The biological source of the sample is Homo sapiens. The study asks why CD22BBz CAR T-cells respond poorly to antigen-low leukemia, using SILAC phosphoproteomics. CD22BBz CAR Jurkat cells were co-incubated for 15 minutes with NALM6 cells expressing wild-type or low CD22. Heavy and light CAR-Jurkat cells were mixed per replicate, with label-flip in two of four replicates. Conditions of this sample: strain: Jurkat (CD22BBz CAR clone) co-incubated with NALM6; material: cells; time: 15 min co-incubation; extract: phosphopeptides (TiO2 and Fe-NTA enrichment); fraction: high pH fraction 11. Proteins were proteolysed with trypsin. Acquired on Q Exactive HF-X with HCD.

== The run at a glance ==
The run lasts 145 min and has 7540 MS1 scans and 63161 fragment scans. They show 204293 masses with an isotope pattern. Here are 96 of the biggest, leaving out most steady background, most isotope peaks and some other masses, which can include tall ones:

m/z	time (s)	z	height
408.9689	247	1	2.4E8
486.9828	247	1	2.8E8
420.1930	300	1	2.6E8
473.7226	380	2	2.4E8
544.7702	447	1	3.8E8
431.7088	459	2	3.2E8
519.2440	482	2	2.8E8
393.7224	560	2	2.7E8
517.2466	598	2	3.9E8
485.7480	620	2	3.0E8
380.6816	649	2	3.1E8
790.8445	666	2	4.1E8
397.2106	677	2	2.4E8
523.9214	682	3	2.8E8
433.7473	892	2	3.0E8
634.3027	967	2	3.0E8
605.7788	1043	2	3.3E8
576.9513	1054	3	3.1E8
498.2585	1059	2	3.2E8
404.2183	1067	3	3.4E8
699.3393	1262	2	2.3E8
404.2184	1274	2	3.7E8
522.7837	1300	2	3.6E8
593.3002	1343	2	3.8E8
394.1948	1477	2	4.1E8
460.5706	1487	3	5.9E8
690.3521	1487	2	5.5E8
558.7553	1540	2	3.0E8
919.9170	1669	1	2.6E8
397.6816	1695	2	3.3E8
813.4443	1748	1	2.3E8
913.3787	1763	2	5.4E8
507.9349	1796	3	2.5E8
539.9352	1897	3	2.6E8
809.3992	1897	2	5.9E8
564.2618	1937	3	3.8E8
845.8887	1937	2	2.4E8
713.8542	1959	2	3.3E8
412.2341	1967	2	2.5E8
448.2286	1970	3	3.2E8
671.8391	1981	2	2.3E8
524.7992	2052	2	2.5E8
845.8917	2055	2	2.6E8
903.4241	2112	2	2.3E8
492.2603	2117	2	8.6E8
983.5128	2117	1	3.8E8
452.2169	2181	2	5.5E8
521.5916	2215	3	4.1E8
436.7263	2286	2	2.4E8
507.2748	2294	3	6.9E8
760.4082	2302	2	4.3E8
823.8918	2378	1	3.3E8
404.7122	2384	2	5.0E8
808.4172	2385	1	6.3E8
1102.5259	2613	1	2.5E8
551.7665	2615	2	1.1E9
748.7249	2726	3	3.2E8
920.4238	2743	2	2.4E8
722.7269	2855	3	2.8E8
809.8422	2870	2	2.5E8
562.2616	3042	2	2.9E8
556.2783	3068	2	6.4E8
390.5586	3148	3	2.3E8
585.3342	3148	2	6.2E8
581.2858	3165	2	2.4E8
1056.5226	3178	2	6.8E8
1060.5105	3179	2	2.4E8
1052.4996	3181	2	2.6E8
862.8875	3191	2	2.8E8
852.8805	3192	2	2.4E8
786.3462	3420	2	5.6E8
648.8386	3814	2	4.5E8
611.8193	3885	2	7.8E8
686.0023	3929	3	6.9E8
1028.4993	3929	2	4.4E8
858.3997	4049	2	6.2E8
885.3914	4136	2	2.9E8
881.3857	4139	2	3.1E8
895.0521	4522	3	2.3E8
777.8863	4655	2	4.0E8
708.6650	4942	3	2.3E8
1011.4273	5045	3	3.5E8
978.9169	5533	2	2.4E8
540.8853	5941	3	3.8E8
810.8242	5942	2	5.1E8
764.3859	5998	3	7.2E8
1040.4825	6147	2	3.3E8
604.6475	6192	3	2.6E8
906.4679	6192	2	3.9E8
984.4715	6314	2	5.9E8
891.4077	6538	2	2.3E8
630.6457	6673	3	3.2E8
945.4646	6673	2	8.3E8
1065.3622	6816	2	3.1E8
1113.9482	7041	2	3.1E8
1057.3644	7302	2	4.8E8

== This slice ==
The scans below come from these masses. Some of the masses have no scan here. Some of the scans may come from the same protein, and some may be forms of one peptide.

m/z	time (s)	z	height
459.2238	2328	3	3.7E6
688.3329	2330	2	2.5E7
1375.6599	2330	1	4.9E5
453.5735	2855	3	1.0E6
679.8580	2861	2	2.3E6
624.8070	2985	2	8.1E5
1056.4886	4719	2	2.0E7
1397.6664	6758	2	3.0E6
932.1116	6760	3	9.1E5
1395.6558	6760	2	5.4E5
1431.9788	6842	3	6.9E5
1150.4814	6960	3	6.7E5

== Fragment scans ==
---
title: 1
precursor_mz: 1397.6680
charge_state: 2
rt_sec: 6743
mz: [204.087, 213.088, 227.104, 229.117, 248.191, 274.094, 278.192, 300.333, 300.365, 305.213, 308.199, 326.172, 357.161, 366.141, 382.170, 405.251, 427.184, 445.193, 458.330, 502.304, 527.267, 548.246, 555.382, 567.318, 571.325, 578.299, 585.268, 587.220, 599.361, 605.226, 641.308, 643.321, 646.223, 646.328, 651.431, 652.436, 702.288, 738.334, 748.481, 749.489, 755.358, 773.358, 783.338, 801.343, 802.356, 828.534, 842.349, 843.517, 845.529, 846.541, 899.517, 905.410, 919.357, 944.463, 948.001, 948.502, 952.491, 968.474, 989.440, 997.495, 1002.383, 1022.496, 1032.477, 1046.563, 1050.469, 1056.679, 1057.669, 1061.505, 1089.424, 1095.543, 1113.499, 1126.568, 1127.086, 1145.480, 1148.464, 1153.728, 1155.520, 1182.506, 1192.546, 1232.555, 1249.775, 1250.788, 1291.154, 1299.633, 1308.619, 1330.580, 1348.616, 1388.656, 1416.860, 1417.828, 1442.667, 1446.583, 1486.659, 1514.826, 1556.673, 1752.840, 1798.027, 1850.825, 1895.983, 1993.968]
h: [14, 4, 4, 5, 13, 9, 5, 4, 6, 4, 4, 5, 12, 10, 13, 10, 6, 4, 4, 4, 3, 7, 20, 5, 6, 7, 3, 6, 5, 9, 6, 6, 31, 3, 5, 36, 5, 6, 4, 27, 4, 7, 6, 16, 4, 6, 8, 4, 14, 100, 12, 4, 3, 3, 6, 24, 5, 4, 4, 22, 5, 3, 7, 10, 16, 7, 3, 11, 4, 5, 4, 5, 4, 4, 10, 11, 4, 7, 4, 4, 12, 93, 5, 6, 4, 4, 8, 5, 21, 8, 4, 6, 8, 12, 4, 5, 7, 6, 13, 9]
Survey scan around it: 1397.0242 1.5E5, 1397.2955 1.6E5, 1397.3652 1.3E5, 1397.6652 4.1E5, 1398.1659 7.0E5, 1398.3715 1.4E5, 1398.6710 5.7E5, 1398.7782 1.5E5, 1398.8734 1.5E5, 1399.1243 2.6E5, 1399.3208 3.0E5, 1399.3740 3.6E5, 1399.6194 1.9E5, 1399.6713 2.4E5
Ion assignments: y2 +PK[Label:2H(4)] at 248.191, y4 +PL at 458.330, y5 +P at 555.382, y6 +P at 652.436, y7 +P at 749.489, y8 +P at 846.541, y10 +PL at 1056.679, y11 +P at 1153.728, y12 +P at 1250.788, y14 +PS[Phospho] at 1514.826, y18 at 1993.968, y18++ at 997.495, y20++ +PV at 1095.543, b4 at 445.193, b5 +C[Carbamidomethyl] at 605.226, b6 +P at 702.288, b7 +V at 801.343, b10 +PTN at 1113.499, y14-H3PO4 at 1416.860, y18-H3PO4 at 1895.983, y18-H3PO4++ at 948.502, y20-H3PO4++ at 1046.563, y21-H3PO4++ at 1126.568, b4-H2O at 427.184, b5-H2O at 587.220, b7-H2O at 783.338, b11-H3PO4 at 1182.506, b13-H3PO4 at 1446.583, b17-H3PO4 at 1850.825, a7 at 773.358, p-H2O++ at 1388.656, internal EV at 229.117, internal PPL at 308.199, internal VC[Carbamidomethyl]P at 357.161, internal PPPL at 405.251, internal PPPLP at 502.304, internal PPPLPP at 599.361
Peptide matches:
#1 ESEVC[Carbamidomethyl]PVPTNS[Phospho]PS[Phospho]PPPLPPPPPLPK[Label:2H(4)] (high)
#2 ESEVC[Carbamidomethyl]PVPT[Phospho]NSPS[Phospho]PPPLPPPPPLPK[Label:2H(4)] (very low)
Protein: Zinc finger and BTB domain-containing protein 21 (ZBTB21, Q9ULJ3)

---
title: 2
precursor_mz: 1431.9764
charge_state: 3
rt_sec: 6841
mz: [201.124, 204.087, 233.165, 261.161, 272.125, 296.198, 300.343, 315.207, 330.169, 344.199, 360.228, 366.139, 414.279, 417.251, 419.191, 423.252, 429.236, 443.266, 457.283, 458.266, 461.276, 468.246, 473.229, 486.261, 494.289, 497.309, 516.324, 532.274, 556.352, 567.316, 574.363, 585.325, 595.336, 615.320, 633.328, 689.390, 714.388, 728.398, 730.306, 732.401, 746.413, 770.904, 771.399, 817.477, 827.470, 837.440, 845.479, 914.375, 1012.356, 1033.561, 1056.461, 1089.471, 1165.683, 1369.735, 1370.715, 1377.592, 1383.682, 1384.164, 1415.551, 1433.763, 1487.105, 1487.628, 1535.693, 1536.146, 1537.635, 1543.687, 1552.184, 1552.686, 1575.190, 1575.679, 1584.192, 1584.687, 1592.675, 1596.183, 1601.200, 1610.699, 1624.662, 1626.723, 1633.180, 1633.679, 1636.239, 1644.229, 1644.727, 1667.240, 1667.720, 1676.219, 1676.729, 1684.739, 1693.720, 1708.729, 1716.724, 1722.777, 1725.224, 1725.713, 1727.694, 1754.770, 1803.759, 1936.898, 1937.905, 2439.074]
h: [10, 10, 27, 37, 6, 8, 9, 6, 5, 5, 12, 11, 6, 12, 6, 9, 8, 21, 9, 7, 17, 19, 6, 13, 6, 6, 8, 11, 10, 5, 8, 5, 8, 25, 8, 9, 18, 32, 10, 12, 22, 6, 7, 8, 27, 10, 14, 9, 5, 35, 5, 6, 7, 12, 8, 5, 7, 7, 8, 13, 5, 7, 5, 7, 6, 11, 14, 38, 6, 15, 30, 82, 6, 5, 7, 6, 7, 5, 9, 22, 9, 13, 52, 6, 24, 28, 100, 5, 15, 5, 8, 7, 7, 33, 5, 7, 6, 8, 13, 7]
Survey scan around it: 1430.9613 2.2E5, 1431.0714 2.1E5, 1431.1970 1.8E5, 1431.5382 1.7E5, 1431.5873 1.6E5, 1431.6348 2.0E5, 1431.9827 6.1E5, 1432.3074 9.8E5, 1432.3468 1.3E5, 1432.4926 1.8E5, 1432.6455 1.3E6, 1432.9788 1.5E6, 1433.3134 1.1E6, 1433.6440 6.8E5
Ion assignments: y4 at 423.252, y5 +A at 494.289, y6 +T at 595.336, y8 +NQ at 837.440, y10 +PV at 1033.561, y11 +K[Label:2H(4)] at 1165.683, y13 +GM[Oxidation] at 1369.735, y28++ at 1633.180, y30++ +PS at 1725.224, b2 +FI at 261.161, b3 +V at 360.228, b4 +T at 461.276, b5 +L at 574.363, b6 +D at 689.390, b7 +G at 746.413, b8 +V at 845.479, y28-H3PO4++ at 1584.192, y28-NH3++ at 1624.662, y30-NH3++ at 1716.724, b4-H2O at 443.266, b5-H2O at 556.352, b7-H2O at 728.398, b8-H2O at 827.470, a2 at 233.165, internal DGV at 272.125, internal TLD at 330.169, internal VTLD at 429.236, y28-H3PO4++ isotope at 1584.687, y28++ isotope at 1633.679
Peptide matches:
#1 FIVTLDGVPSPPGYMS[Phospho]DQEEDMC[Carbamidomethyl]FEGM[Oxidation]K[Label:2H(4)]PVNQTAASNK[Label:2H(4)] (moderate)
#2 FIVTLDGVPSPPGY[Phospho]MSDQEEDMC[Carbamidomethyl]FEGM[Oxidation]K[Label:2H(4)]PVNQTAASNK[Label:2H(4)] (very low)
Protein: Zinc finger CCCH domain-containing protein 14 (ZC3H14, Q6PJT7)

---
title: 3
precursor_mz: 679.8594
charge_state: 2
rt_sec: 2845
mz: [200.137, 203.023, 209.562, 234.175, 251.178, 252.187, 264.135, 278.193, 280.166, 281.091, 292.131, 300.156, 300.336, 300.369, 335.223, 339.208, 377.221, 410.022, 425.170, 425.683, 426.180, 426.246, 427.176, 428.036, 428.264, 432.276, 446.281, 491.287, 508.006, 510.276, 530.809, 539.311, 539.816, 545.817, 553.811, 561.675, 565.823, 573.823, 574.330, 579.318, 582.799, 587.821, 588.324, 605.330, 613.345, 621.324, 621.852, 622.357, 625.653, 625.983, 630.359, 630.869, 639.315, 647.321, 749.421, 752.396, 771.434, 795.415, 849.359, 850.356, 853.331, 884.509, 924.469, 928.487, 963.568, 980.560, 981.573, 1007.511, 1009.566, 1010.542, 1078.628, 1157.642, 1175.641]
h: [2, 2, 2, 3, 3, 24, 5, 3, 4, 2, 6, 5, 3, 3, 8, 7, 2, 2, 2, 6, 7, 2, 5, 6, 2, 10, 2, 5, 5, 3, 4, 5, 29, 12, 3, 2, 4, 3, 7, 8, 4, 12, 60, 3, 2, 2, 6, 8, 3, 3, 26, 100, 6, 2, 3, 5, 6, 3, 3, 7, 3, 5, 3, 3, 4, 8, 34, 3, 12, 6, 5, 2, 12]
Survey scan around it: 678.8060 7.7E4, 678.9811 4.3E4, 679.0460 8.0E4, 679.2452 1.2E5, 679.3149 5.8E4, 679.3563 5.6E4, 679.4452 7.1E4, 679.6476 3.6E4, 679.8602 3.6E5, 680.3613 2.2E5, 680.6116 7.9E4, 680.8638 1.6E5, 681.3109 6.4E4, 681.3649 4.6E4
Ion assignments: y2 +TK[Label:2H(4)] at 252.187, y4 +EE at 510.276, y5 +E at 639.315, y6 +K[Label:2H(4)] at 771.434, y7 +I at 884.509, y8 +P at 981.573, y8++ at 491.287, y9 +P at 1078.628, y9++ at 539.816, b2 +IS[Phospho] at 281.091, y2-H2O at 234.175, y8-H2O at 963.568, y9-H2O++ at 530.809, y10-H3PO4++ at 574.330, b3-H3PO4 at 280.166, b4-H3PO4 at 377.221, b9-H3PO4 at 1009.566, p-H3PO4++ at 630.869
Peptide matches:
#1 IS[Phospho]PPIK[Label:2H(4)]EEETK[Label:2H(4)] (very high)
Protein: Zinc finger CCCH domain-containing protein 14 (ZC3H14, Q6PJT7)

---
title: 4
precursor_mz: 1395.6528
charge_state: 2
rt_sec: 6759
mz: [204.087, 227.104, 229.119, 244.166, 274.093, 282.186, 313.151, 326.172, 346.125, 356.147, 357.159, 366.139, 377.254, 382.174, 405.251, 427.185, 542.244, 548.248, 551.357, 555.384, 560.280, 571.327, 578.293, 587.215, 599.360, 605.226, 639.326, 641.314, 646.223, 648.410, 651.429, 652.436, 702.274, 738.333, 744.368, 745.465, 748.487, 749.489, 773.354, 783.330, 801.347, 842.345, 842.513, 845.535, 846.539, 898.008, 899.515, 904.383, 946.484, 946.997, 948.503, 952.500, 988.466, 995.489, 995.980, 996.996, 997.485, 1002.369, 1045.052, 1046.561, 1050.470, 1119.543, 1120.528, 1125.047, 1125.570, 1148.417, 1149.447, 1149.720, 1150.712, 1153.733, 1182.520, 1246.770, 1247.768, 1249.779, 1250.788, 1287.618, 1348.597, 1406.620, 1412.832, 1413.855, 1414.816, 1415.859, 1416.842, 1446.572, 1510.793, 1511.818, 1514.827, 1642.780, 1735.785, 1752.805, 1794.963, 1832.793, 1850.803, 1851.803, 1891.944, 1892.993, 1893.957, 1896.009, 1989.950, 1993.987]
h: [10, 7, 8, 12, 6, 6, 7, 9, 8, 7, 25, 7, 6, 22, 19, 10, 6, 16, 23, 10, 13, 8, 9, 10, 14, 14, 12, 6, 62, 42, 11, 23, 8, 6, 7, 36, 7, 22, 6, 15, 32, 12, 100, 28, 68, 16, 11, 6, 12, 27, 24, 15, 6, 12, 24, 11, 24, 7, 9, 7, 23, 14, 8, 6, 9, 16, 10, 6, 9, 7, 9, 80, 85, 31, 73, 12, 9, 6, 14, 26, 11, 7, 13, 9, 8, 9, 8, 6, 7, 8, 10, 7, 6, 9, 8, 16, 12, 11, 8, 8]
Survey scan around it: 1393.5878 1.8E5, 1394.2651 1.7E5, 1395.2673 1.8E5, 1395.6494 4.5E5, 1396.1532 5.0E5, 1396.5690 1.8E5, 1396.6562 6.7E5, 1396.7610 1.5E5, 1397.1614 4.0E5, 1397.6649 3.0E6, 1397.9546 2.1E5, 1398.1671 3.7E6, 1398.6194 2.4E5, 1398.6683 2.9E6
Relative to scan 1, the neutral mass is about 4.03 Da lighter. Recurring here: scan 1's b5, b6 and b7. Moved by the same mass: scan 1's y2 to 244.166, y5 to 551.357, y6 to 648.410, y7 to 745.465, y8 to 842.513.
Ion assignments: y2 +PK at 244.166, y5 +PPL at 551.357, y6 +P at 648.410, y7 +P at 745.465, y8 +P at 842.513, y11 +PPL at 1149.720, y12 +P at 1246.770, y14 +PS[Phospho] at 1510.793, y18 at 1989.950, y18++ at 995.489, y23++ at 1287.618, b3 +ESE at 346.125, b5 +VC[Carbamidomethyl] at 605.226, b6 +P at 702.274, b7 +V at 801.347, y14-H3PO4 at 1412.832, y18-H3PO4++ at 946.484, b4-H2O at 427.185, b5-H2O at 587.215, b7-H2O at 783.330, b11-H3PO4 at 1182.520, b13-H3PO4 at 1446.572, b17-H3PO4 at 1850.803, a7 at 773.354, internal PTN at 313.151, internal VC[Carbamidomethyl]P at 357.159, internal PPPL at 405.251, internal PPPLPP at 599.360, y12 isotope at 1247.768, b17-H3PO4 isotope at 1851.803
Peptide matches:
#1 ESEVC[Carbamidomethyl]PVPTNS[Phospho]PS[Phospho]PPPLPPPPPLPK (high)
#2 ESEVC[Carbamidomethyl]PVPT[Phospho]NSPS[Phospho]PPPLPPPPPLPK (very low)
Protein: Zinc finger and BTB domain-containing protein 21 (ZBTB21, Q9ULJ3)

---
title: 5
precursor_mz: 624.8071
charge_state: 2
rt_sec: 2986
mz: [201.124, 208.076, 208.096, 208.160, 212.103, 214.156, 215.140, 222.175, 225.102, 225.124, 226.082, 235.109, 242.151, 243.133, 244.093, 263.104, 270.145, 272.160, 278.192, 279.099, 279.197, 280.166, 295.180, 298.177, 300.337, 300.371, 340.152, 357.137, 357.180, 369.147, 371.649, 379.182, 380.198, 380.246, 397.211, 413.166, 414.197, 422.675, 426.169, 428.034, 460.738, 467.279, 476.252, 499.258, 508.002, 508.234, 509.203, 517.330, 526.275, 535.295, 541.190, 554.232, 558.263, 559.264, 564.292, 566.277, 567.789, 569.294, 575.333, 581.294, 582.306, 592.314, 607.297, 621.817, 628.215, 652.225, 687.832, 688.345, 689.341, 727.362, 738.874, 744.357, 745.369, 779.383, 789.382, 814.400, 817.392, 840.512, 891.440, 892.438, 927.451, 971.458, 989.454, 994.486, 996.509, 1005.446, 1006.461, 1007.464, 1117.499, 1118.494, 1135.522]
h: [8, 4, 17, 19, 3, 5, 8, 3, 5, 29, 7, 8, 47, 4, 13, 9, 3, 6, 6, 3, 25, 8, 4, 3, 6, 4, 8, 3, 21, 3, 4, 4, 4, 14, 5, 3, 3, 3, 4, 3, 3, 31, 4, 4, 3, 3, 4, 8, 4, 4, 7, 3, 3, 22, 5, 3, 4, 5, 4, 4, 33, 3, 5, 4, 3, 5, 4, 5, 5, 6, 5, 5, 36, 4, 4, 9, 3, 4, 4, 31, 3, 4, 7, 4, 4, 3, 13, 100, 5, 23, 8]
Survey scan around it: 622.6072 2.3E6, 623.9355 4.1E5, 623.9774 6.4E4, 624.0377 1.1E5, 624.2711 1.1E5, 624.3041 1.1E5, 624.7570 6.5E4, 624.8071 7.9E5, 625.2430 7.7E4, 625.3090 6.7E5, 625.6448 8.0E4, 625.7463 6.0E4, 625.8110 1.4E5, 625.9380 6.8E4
Ion assignments: y2 +GK[Label:2H(4)] at 208.160, y3 +A at 279.197, y4 +T at 380.246, y5 +S at 467.279, y6 +D at 582.306, y7 +Y at 745.369, y8 +F at 892.438, y9 +D at 1007.464, y10 +Q at 1135.522, b2 +LQ at 242.151, b3 +D at 357.180, y6-H2O at 564.292, y7-H2O at 727.362, y9-H2O at 989.454, y10-NH3 at 1118.494, y10-H2O++ at 559.264, b2-NH3 at 225.124, b3-NH3 at 340.152, a2 at 214.156, internal DF-CO at 235.109, internal QD at 244.093, internal DF at 263.104, internal YD at 279.099, internal DFY at 426.169, internal DFYD at 541.190
Peptide matches:
#1 LQDFYDSTAGK[Label:2H(4)] (very high)
Protein: 5'-deoxynucleotidase HDDC2 (HDDC2, Q7Z4H3)

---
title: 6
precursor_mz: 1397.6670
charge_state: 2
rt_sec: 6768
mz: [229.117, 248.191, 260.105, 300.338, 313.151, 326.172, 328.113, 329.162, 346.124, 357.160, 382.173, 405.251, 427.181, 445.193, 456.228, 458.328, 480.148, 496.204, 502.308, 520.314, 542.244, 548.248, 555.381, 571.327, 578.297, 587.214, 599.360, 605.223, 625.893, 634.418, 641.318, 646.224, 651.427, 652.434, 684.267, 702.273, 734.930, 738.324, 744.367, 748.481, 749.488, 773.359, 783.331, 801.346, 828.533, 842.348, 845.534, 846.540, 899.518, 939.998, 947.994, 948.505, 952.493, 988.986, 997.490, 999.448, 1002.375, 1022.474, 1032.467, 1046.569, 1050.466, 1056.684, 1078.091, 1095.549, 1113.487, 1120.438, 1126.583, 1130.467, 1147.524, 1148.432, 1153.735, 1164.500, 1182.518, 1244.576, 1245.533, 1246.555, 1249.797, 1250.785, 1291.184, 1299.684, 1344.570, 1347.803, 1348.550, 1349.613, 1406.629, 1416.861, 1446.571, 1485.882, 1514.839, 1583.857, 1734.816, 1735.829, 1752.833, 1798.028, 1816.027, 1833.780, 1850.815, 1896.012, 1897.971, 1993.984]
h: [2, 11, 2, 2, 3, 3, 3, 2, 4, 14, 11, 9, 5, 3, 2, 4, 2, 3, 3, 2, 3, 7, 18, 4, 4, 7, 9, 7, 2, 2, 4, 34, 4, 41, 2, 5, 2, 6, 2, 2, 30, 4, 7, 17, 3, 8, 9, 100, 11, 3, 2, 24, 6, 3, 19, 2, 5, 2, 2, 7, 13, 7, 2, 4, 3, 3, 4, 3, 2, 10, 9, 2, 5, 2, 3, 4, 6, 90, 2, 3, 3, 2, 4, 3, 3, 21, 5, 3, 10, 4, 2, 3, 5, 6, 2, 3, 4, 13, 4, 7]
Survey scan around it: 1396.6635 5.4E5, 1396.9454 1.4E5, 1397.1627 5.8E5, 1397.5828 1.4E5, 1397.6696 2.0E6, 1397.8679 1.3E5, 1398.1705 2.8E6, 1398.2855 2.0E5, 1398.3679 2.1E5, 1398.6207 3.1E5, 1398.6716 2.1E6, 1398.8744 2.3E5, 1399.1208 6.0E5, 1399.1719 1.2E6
The same precursor as scan 1 and at about the same time. Recurring here: that scan's y8, y10, y11, y12, y14, y18, y18++ and y20++.
Ion assignments: y2 +PK[Label:2H(4)] at 248.191, y4 +PL at 458.328, y5 +P at 555.381, y6 +P at 652.434, y7 +P at 749.488, y8 +P at 846.540, y10 +PL at 1056.684, y11 +P at 1153.735, y12 +P at 1250.785, y12++ at 625.893, y14 +PS[Phospho] at 1514.839, y18 at 1993.984, y18++ at 997.490, y20++ +PV at 1095.549, b3 +ESE at 346.124, b4 +V at 445.193, b5 +C[Carbamidomethyl] at 605.223, b6 +P at 702.273, b7 +V at 801.346, b9 +PT at 999.448, b10 +N at 1113.487, y14-H3PO4 at 1416.861, y15-H3PO4 at 1583.857, y18-H3PO4 at 1896.012, y18-H3PO4++ at 948.505, y18-NH3++ at 988.986, y20-H3PO4++ at 1046.569, y21-H3PO4++ at 1126.583, b3-H2O at 328.113, b4-H2O at 427.181, b5-H2O at 587.214, b6-H2O at 684.267, b7-H2O at 783.331, b11-H3PO4 at 1182.518, b13-H3PO4 at 1446.571, b17-H3PO4 at 1850.815, internal EV at 229.117, internal VC[Carbamidomethyl] at 260.105, internal PTN at 313.151, internal VC[Carbamidomethyl]P at 357.160, internal PPPL at 405.251, internal VC[Carbamidomethyl]PV at 456.228, internal PTNS[Phospho] at 480.148, internal PPPLPP at 599.360
Peptide matches:
#1 ESEVC[Carbamidomethyl]PVPTNS[Phospho]PS[Phospho]PPPLPPPPPLPK[Label:2H(4)] (very high)
Protein: Zinc finger and BTB domain-containing protein 21 (ZBTB21, Q9ULJ3)

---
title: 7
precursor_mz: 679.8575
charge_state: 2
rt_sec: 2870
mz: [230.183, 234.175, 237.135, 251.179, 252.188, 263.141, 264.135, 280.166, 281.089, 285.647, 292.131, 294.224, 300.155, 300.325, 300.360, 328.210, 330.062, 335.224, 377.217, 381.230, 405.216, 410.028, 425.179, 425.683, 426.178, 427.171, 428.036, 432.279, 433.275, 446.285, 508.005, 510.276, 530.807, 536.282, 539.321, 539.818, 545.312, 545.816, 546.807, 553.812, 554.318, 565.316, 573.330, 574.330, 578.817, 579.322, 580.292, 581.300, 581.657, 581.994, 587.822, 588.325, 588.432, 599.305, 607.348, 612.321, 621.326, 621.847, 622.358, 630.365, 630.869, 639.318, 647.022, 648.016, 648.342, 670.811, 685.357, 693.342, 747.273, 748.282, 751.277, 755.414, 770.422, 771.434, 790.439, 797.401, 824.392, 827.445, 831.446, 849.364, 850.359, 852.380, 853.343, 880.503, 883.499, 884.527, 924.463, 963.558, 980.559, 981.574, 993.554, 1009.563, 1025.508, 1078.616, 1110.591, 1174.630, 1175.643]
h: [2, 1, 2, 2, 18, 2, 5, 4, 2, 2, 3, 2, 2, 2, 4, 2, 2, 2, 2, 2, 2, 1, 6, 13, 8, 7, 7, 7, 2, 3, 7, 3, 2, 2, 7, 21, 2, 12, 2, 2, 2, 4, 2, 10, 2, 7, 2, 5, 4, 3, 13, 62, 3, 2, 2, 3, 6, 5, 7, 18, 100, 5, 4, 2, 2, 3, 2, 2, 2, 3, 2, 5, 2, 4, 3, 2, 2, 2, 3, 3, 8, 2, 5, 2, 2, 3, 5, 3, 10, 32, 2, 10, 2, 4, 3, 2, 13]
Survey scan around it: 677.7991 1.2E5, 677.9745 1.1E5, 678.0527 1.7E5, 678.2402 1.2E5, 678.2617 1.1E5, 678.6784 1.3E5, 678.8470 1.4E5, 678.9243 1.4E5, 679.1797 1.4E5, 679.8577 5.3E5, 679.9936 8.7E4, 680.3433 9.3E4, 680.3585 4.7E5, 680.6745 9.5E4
The same precursor as scan 3 and at about the same time. Recurring here: that scan's y2, y4, y5, y6, y7, y8, y9 and y9++.
Ion assignments: y2 +TK[Label:2H(4)] at 252.188, y3 +E at 381.230, y4 +E at 510.276, y5 +E at 639.318, y6 +K[Label:2H(4)] at 771.434, y7 +I at 884.527, y8 +P at 981.574, y9 +P at 1078.616, y9++ at 539.818, b2 +IS[Phospho] at 281.089, y2-H2O at 234.175, y8-H2O at 963.558, y9-H2O++ at 530.807, y10-H3PO4++ at 574.330, b3-H3PO4 at 280.166, b4-H3PO4 at 377.217, b7-H2O at 831.446, b8-H3PO4 at 880.503, b9-H3PO4 at 1009.563, b10-H3PO4 at 1110.591, p-H3PO4++ at 630.869
Peptide matches:
#1 IS[Phospho]PPIK[Label:2H(4)]EEETK[Label:2H(4)] (very high)
Protein: Zinc finger CCCH domain-containing protein 14 (ZC3H14, Q6PJT7)

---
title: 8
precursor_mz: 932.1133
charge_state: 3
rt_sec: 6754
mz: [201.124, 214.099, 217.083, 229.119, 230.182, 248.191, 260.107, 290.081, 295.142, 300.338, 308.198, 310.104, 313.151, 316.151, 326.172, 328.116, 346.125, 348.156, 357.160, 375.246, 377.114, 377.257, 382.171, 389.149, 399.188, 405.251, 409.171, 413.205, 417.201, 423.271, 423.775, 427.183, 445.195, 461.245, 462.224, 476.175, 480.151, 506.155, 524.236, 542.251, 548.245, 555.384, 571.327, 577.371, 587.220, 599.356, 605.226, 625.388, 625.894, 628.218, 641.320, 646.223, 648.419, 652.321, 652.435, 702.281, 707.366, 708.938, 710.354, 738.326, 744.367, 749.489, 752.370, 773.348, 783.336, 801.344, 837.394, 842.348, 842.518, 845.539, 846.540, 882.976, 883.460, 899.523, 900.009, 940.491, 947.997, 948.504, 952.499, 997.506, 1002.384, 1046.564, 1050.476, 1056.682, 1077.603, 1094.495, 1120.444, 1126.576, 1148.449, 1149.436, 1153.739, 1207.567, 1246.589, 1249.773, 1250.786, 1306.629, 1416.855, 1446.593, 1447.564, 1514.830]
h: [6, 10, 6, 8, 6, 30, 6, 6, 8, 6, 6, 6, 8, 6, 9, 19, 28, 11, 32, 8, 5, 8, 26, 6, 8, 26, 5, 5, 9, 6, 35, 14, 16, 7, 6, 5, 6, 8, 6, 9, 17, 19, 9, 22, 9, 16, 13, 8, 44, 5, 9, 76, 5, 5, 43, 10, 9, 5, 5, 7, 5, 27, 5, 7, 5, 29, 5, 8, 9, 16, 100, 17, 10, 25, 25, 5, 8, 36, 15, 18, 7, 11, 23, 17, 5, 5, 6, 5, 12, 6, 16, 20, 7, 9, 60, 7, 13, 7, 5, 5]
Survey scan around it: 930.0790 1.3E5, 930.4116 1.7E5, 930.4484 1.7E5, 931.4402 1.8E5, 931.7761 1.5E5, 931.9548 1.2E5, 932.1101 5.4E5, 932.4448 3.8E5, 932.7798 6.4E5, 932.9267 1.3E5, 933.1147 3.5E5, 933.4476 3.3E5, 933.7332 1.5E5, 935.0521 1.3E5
Same neutral mass as scan 6, at another charge and at about the same time. Recurring here: scan 6's y7, y8, y10, y11, y12, y12++, y14 and y18++.
Ion assignments: y2 +PK[Label:2H(4)] at 248.191, y5 +PPL at 555.384, y6 +P at 652.435, y7 +P at 749.489, y7++ at 375.246, y8 +P at 846.540, y8++ at 423.775, y10 +PL at 1056.682, y11 +P at 1153.739, y11++ at 577.371, y12 +P at 1250.786, y12++ at 625.894, y14 +PS[Phospho] at 1514.830, y18++ at 997.506, b2 +ES at 217.083, b3 +E at 346.125, b4 +V at 445.195, b5 +C[Carbamidomethyl] at 605.226, b6 +P at 702.281, b7 +V at 801.344, y2-H2O at 230.182, y14-H3PO4 at 1416.855, y14-H3PO4++ at 708.938, y18-H3PO4++ at 948.504, y20-H3PO4++ at 1046.564, y21-H3PO4++ at 1126.576, b3-H2O at 328.116, b4-H2O at 427.183, b5-H2O at 587.220, b7-H2O at 783.336, a4 at 417.201, a7 at 773.348, internal EV-CO at 201.124, internal EV at 229.119, internal VC[Carbamidomethyl] at 260.107, internal PTN-H2O at 295.142, internal PPL at 308.198, internal PTN at 313.151, internal SEV at 316.151, internal VC[Carbamidomethyl]P at 357.160, internal EVC[Carbamidomethyl] at 389.149, internal PPPL at 405.251, internal PTNS[Phospho] at 480.151, internal PPPLPP at 599.356
Peptide matches:
#1 ESEVC[Carbamidomethyl]PVPTNS[Phospho]PS[Phospho]PPPLPPPPPLPK[Label:2H(4)] (moderate)
#2 ESEVC[Carbamidomethyl]PVPT[Phospho]NSPS[Phospho]PPPLPPPPPLPK[Label:2H(4)] (very low)
#3 ESEVC[Carbamidomethyl]PVPT[Phospho]NS[Phospho]PSPPPLPPPPPLPK[Label:2H(4)] (very low)
Protein: Zinc finger and BTB domain-containing protein 21 (ZBTB21, Q9ULJ3)

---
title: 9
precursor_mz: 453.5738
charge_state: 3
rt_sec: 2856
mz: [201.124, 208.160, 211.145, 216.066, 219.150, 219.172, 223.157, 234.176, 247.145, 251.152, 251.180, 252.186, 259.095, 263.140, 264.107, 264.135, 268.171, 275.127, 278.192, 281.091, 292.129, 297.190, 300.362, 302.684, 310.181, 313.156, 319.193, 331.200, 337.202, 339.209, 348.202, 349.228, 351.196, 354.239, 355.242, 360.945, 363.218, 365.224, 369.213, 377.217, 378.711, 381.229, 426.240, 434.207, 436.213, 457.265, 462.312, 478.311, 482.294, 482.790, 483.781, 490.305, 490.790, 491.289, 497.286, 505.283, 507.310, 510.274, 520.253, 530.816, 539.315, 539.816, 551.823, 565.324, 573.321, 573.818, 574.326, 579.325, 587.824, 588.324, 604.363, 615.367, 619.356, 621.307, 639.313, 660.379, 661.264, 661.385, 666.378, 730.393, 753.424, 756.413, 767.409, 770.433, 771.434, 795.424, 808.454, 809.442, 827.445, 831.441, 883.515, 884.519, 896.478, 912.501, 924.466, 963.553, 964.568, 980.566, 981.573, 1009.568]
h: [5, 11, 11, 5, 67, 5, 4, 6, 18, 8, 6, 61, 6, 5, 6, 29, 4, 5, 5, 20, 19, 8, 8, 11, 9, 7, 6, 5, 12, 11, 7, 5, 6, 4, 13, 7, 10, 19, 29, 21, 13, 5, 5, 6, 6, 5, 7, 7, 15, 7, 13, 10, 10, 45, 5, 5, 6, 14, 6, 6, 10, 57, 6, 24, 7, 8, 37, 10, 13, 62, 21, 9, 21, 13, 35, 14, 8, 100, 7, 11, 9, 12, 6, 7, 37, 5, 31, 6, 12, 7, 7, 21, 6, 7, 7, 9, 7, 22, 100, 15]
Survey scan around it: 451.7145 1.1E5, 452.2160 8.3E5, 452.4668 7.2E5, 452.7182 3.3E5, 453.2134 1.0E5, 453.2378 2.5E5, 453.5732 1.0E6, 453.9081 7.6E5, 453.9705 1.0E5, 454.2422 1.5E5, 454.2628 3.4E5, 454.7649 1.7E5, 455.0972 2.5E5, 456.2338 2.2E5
Same neutral mass as scan 7, at another charge and at about the same time. Shared peaks include scan 7's y2, y3, y4, y5, y6, y7, y8 and y9++.
Ion assignments: y2 +TK[Label:2H(4)] at 252.186, y3 +E at 381.229, y4 +E at 510.274, y5 +E at 639.313, y6 +K[Label:2H(4)] at 771.434, y7 +I at 884.519, y8 +P at 981.573, y8++ at 491.289, y9++ +P at 539.816, b2 +IS[Phospho] at 281.091, y2-H2O at 234.176, y3-H2O at 363.218, y5-H2O at 621.307, y6-H2O at 753.424, y8-H2O at 963.553, y9-H2O++ at 530.816, y10-H3PO4++ at 574.326, b4-H3PO4 at 377.217, b5-H3PO4 at 490.305, b7-H2O at 831.441, b9-H3PO4++ at 505.283, internal K[Label:2H(4)]EEE at 520.253, internal PIK[Label:2H(4)]EEE at 730.393
Peptide matches:
#1 IS[Phospho]PPIK[Label:2H(4)]EEETK[Label:2H(4)] (very high)
Protein: Zinc finger CCCH domain-containing protein 14 (ZC3H14, Q6PJT7)

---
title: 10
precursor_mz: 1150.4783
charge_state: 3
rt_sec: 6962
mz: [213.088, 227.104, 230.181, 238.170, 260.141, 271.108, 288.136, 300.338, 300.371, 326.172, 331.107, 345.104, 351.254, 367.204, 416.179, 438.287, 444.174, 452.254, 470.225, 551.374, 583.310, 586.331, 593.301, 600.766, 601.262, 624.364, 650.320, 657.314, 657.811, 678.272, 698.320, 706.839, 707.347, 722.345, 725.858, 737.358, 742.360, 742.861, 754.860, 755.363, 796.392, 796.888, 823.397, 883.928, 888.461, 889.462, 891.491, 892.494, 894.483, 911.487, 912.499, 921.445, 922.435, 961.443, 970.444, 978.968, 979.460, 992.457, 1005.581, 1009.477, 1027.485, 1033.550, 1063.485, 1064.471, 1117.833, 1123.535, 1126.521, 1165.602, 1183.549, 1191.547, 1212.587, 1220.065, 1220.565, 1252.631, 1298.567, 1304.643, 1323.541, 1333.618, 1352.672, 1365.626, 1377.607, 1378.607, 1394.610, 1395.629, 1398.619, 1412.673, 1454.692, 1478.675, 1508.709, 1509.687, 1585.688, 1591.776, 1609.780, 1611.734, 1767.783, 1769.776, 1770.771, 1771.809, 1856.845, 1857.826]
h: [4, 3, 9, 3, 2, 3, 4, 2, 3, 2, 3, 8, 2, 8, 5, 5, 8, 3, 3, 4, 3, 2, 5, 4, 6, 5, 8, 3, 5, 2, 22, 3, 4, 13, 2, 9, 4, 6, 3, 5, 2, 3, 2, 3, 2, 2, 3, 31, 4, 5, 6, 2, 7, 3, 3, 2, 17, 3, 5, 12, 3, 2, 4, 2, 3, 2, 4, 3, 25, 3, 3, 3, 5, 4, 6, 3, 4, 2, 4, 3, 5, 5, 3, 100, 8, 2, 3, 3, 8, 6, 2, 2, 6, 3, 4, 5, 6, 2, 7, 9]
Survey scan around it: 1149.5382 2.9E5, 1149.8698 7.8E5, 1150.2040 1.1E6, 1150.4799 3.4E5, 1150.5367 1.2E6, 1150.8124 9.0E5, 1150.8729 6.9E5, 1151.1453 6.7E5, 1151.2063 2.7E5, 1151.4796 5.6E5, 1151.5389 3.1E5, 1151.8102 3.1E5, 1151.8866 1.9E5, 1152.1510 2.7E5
Ion assignments: y2 +SK[Label:2H(4)] at 238.170, y3 +L at 351.254, y4 +S at 438.287, y5 +L at 551.374, y8 +PED at 892.494, y9 +L at 1005.581, y10 +C[Carbamidomethyl] at 1165.602, y10++ at 583.310, y11 +S at 1252.631, y13 +DS at 1454.692, b3 +DDN at 345.104, b4 +V at 444.174, b6 +FS at 678.272, b12 at 1323.541, y16-H3PO4 at 1767.783, a4 at 416.179, p-H3PO4+++ at 1117.833
Peptide matches:
#1 DDNVFSDSSEQVNFDS[Phospho]EDSSC[Carbamidomethyl]LPEDLSLSK[Label:2H(4)] (moderate)
#2 DDNVFSDSSEQVNFDSEDS[Phospho]SC[Carbamidomethyl]LPEDLSLSK[Label:2H(4)] (very low)
#3 DDNVFSDS[Phospho]SEQVNFDSEDSSC[Carbamidomethyl]LPEDLSLSK[Label:2H(4)] (very low)
#4 DDNVFSDSS[Phospho]EQVNFDSEDSSC[Carbamidomethyl]LPEDLSLSK[Label:2H(4)] (very low)
Protein: Zinc finger and BTB domain-containing protein 21 (ZBTB21, Q9ULJ3)

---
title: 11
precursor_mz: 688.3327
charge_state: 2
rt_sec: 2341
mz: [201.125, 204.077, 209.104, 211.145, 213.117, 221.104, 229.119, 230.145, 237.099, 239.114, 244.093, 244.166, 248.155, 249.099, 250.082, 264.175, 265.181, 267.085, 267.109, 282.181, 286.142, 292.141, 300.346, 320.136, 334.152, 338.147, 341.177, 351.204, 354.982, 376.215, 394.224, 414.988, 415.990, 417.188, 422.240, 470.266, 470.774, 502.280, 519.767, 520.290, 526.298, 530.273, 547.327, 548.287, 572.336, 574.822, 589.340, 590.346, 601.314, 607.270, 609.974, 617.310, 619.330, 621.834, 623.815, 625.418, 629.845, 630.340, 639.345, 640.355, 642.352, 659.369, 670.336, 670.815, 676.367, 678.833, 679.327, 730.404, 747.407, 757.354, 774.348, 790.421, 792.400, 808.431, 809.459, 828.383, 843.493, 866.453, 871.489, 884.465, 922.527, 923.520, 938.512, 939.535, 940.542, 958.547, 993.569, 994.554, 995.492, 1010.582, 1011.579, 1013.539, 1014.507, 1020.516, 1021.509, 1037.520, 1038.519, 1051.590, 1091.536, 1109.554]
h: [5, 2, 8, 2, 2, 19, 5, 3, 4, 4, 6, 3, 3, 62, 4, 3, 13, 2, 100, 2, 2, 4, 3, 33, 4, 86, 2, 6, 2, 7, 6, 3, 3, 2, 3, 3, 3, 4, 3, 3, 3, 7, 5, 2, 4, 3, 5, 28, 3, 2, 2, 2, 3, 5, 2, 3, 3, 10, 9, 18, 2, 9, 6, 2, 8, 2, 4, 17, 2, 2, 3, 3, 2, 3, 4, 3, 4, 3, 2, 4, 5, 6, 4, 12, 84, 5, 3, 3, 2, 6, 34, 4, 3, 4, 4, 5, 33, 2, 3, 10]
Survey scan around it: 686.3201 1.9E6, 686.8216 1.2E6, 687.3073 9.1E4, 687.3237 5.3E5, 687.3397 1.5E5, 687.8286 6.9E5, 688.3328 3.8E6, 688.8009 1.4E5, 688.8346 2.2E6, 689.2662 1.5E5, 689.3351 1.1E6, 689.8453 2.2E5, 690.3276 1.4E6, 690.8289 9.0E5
Ion assignments: y2 +NK[Label:2H(4)] at 265.181, y3 +E at 394.224, y5 +PV at 590.346, y6 +S[Phospho] at 757.354, y7 +A at 828.383, y9 +PL at 1038.519, y9++ at 519.767, y10 +A at 1109.554, y11++ +H at 623.815, b2 +EH at 267.109, b3 +A at 338.147, b5 +PL at 548.287, b6 +A at 619.330, y2-NH3 at 248.155, y3-H2O at 376.215, y5-H2O at 572.336, y6-H3PO4 at 659.369, y7-H3PO4 at 730.404, y8-H3PO4 at 843.493, y9-H3PO4 at 940.542, y9-H2O at 1020.516, y9-H3PO4++ at 470.774, y10-H3PO4 at 1011.579, y10-H2O at 1091.536, y11-H3PO4++ at 574.822, b2-H2O at 249.099, b3-H2O at 320.136, b4-H2O at 417.188, b5-H2O at 530.273, b6-H2O at 601.314, b9-H3PO4 at 884.465, a2 at 239.114, a5 at 520.290, p-H3PO4++ at 639.345, p-H2O++ at 679.327, internal VE-CO at 201.125, internal HA at 209.104, internal PL at 211.145, internal VE at 229.119, internal EN at 244.093, internal APL at 282.181
Peptide matches:
#1 EHAPLAS[Phospho]PVENK[Label:2H(4)] (very high)
Protein: Zinc finger and BTB domain-containing protein 21 (ZBTB21, Q9ULJ3)

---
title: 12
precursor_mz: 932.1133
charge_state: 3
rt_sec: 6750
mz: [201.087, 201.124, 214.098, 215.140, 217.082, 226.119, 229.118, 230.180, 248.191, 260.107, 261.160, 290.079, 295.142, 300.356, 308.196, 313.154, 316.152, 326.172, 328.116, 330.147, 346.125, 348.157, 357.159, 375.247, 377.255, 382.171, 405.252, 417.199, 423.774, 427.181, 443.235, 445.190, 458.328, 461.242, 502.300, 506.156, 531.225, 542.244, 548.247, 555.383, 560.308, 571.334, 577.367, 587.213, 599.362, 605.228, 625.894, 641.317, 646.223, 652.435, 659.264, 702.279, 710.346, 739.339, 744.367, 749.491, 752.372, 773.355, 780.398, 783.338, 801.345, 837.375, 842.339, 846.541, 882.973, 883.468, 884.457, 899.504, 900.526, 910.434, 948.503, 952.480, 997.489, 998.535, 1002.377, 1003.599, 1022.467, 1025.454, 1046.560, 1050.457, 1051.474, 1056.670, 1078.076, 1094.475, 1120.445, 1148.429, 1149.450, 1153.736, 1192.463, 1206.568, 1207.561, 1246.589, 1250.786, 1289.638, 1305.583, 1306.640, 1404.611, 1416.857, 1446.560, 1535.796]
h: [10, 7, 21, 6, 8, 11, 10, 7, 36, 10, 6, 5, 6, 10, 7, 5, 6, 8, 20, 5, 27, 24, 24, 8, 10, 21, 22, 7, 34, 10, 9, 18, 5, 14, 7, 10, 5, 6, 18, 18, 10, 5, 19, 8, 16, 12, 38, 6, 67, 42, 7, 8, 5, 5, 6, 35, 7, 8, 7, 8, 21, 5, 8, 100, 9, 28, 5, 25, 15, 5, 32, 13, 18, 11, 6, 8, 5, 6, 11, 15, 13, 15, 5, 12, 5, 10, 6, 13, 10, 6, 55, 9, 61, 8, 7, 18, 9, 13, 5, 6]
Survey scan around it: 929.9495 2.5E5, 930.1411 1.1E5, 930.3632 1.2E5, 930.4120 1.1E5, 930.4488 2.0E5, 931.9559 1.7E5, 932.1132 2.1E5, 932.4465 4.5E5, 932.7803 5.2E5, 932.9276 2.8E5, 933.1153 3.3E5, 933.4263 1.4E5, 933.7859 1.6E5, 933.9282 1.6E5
Ion assignments: y2 +PK[Label:2H(4)] at 248.191, y4 +PL at 458.328, y5 +P at 555.383, y6 +P at 652.435, y7 +P at 749.491, y7++ at 375.247, y8 +P at 846.541, y8++ at 423.774, y10 +PL at 1056.670, y11 +P at 1153.736, y11++ at 577.367, y12 +P at 1250.786, y12++ at 625.894, y18++ at 997.489, y23++ at 1289.638, b2 +ES at 217.082, b3 +E at 346.125, b4 +V at 445.190, b5 +C[Carbamidomethyl] at 605.228, b6 +P at 702.279, b7 +V at 801.345, y2-H2O at 230.180, y14-H3PO4 at 1416.857, y18-H3PO4++ at 948.503, y20-H3PO4++ at 1046.560, b3-H2O at 328.116, b4-H2O at 427.181, b5-H2O at 587.213, b7-H2O at 783.338, b13-H3PO4 at 1446.560, a4 at 417.199, a7 at 773.355, internal EV-CO at 201.124, internal EV at 229.118, internal VC[Carbamidomethyl] at 260.107, internal PTN-H2O at 295.142, internal PPL at 308.196, internal PTN at 313.154, internal SEV at 316.152, internal VC[Carbamidomethyl]P at 357.159, internal PPPL at 405.252, internal PPPLP at 502.300
Peptide matches:
#1 ESEVC[Carbamidomethyl]PVPTNS[Phospho]PS[Phospho]PPPLPPPPPLPK[Label:2H(4)] (low)
#2 ESEVC[Carbamidomethyl]PVPT[Phospho]NS[Phospho]PSPPPLPPPPPLPK[Label:2H(4)] (low)
#3 ESEVC[Carbamidomethyl]PVPT[Phospho]NSPS[Phospho]PPPLPPPPPLPK[Label:2H(4)] (very low)
Protein: Zinc finger and BTB domain-containing protein 21 (ZBTB21, Q9ULJ3)

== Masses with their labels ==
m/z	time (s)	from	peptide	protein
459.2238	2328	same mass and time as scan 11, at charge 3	EHAPLAS[Phospho]PVENK[Label:2H(4)]	ZBTB21
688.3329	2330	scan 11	EHAPLAS[Phospho]PVENK[Label:2H(4)]	ZBTB21
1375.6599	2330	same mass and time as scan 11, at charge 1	EHAPLAS[Phospho]PVENK[Label:2H(4)]	ZBTB21
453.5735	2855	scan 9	IS[Phospho]PPIK[Label:2H(4)]EEETK[Label:2H(4)]	ZC3H14
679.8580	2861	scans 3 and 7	IS[Phospho]PPIK[Label:2H(4)]EEETK[Label:2H(4)]	ZC3H14
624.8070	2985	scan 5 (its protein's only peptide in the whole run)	LQDFYDSTAGK[Label:2H(4)]	HDDC2 (rests on one peptide)
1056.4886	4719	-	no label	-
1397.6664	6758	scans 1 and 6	ESEVC[Carbamidomethyl]PVPTNS[Phospho]PS[Phospho]PPPLPPPPPLPK[Label:2H(4)]	ZBTB21
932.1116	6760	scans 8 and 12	ESEVC[Carbamidomethyl]PVPTNS[Phospho]PS[Phospho]PPPLPPPPPLPK[Label:2H(4)] (site uncertain)	ZBTB21
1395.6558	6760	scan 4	ESEVC[Carbamidomethyl]PVPTNS[Phospho]PS[Phospho]PPPLPPPPPLPK (site uncertain)	ZBTB21
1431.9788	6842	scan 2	FIVTLDGVPSPPGYMS[Phospho]DQEEDMC[Carbamidomethyl]FEGM[Oxidation]K[Label:2H(4)]PVNQTAASNK[Label:2H(4)] (site uncertain)	ZC3H14
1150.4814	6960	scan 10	DDNVFSDSSEQVNFDS[Phospho]EDSSC[Carbamidomethyl]LPEDLSLSK[Label:2H(4)] (site uncertain)	ZBTB21

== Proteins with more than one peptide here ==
- Scans 1, 4, 6, 8, 10, 11 and 12: 3 peptides of Zinc finger and BTB domain-containing protein 21 (ZBTB21, Q9ULJ3). These scans cover residues 708-719, 843-872 and 971-995 of its 1066 residues.
- Scans 2, 3, 7 and 9: 2 peptides of Zinc finger CCCH domain-containing protein 14 (ZC3H14, Q6PJT7). These scans cover residues 408-418 and 518-555 of its 736 residues.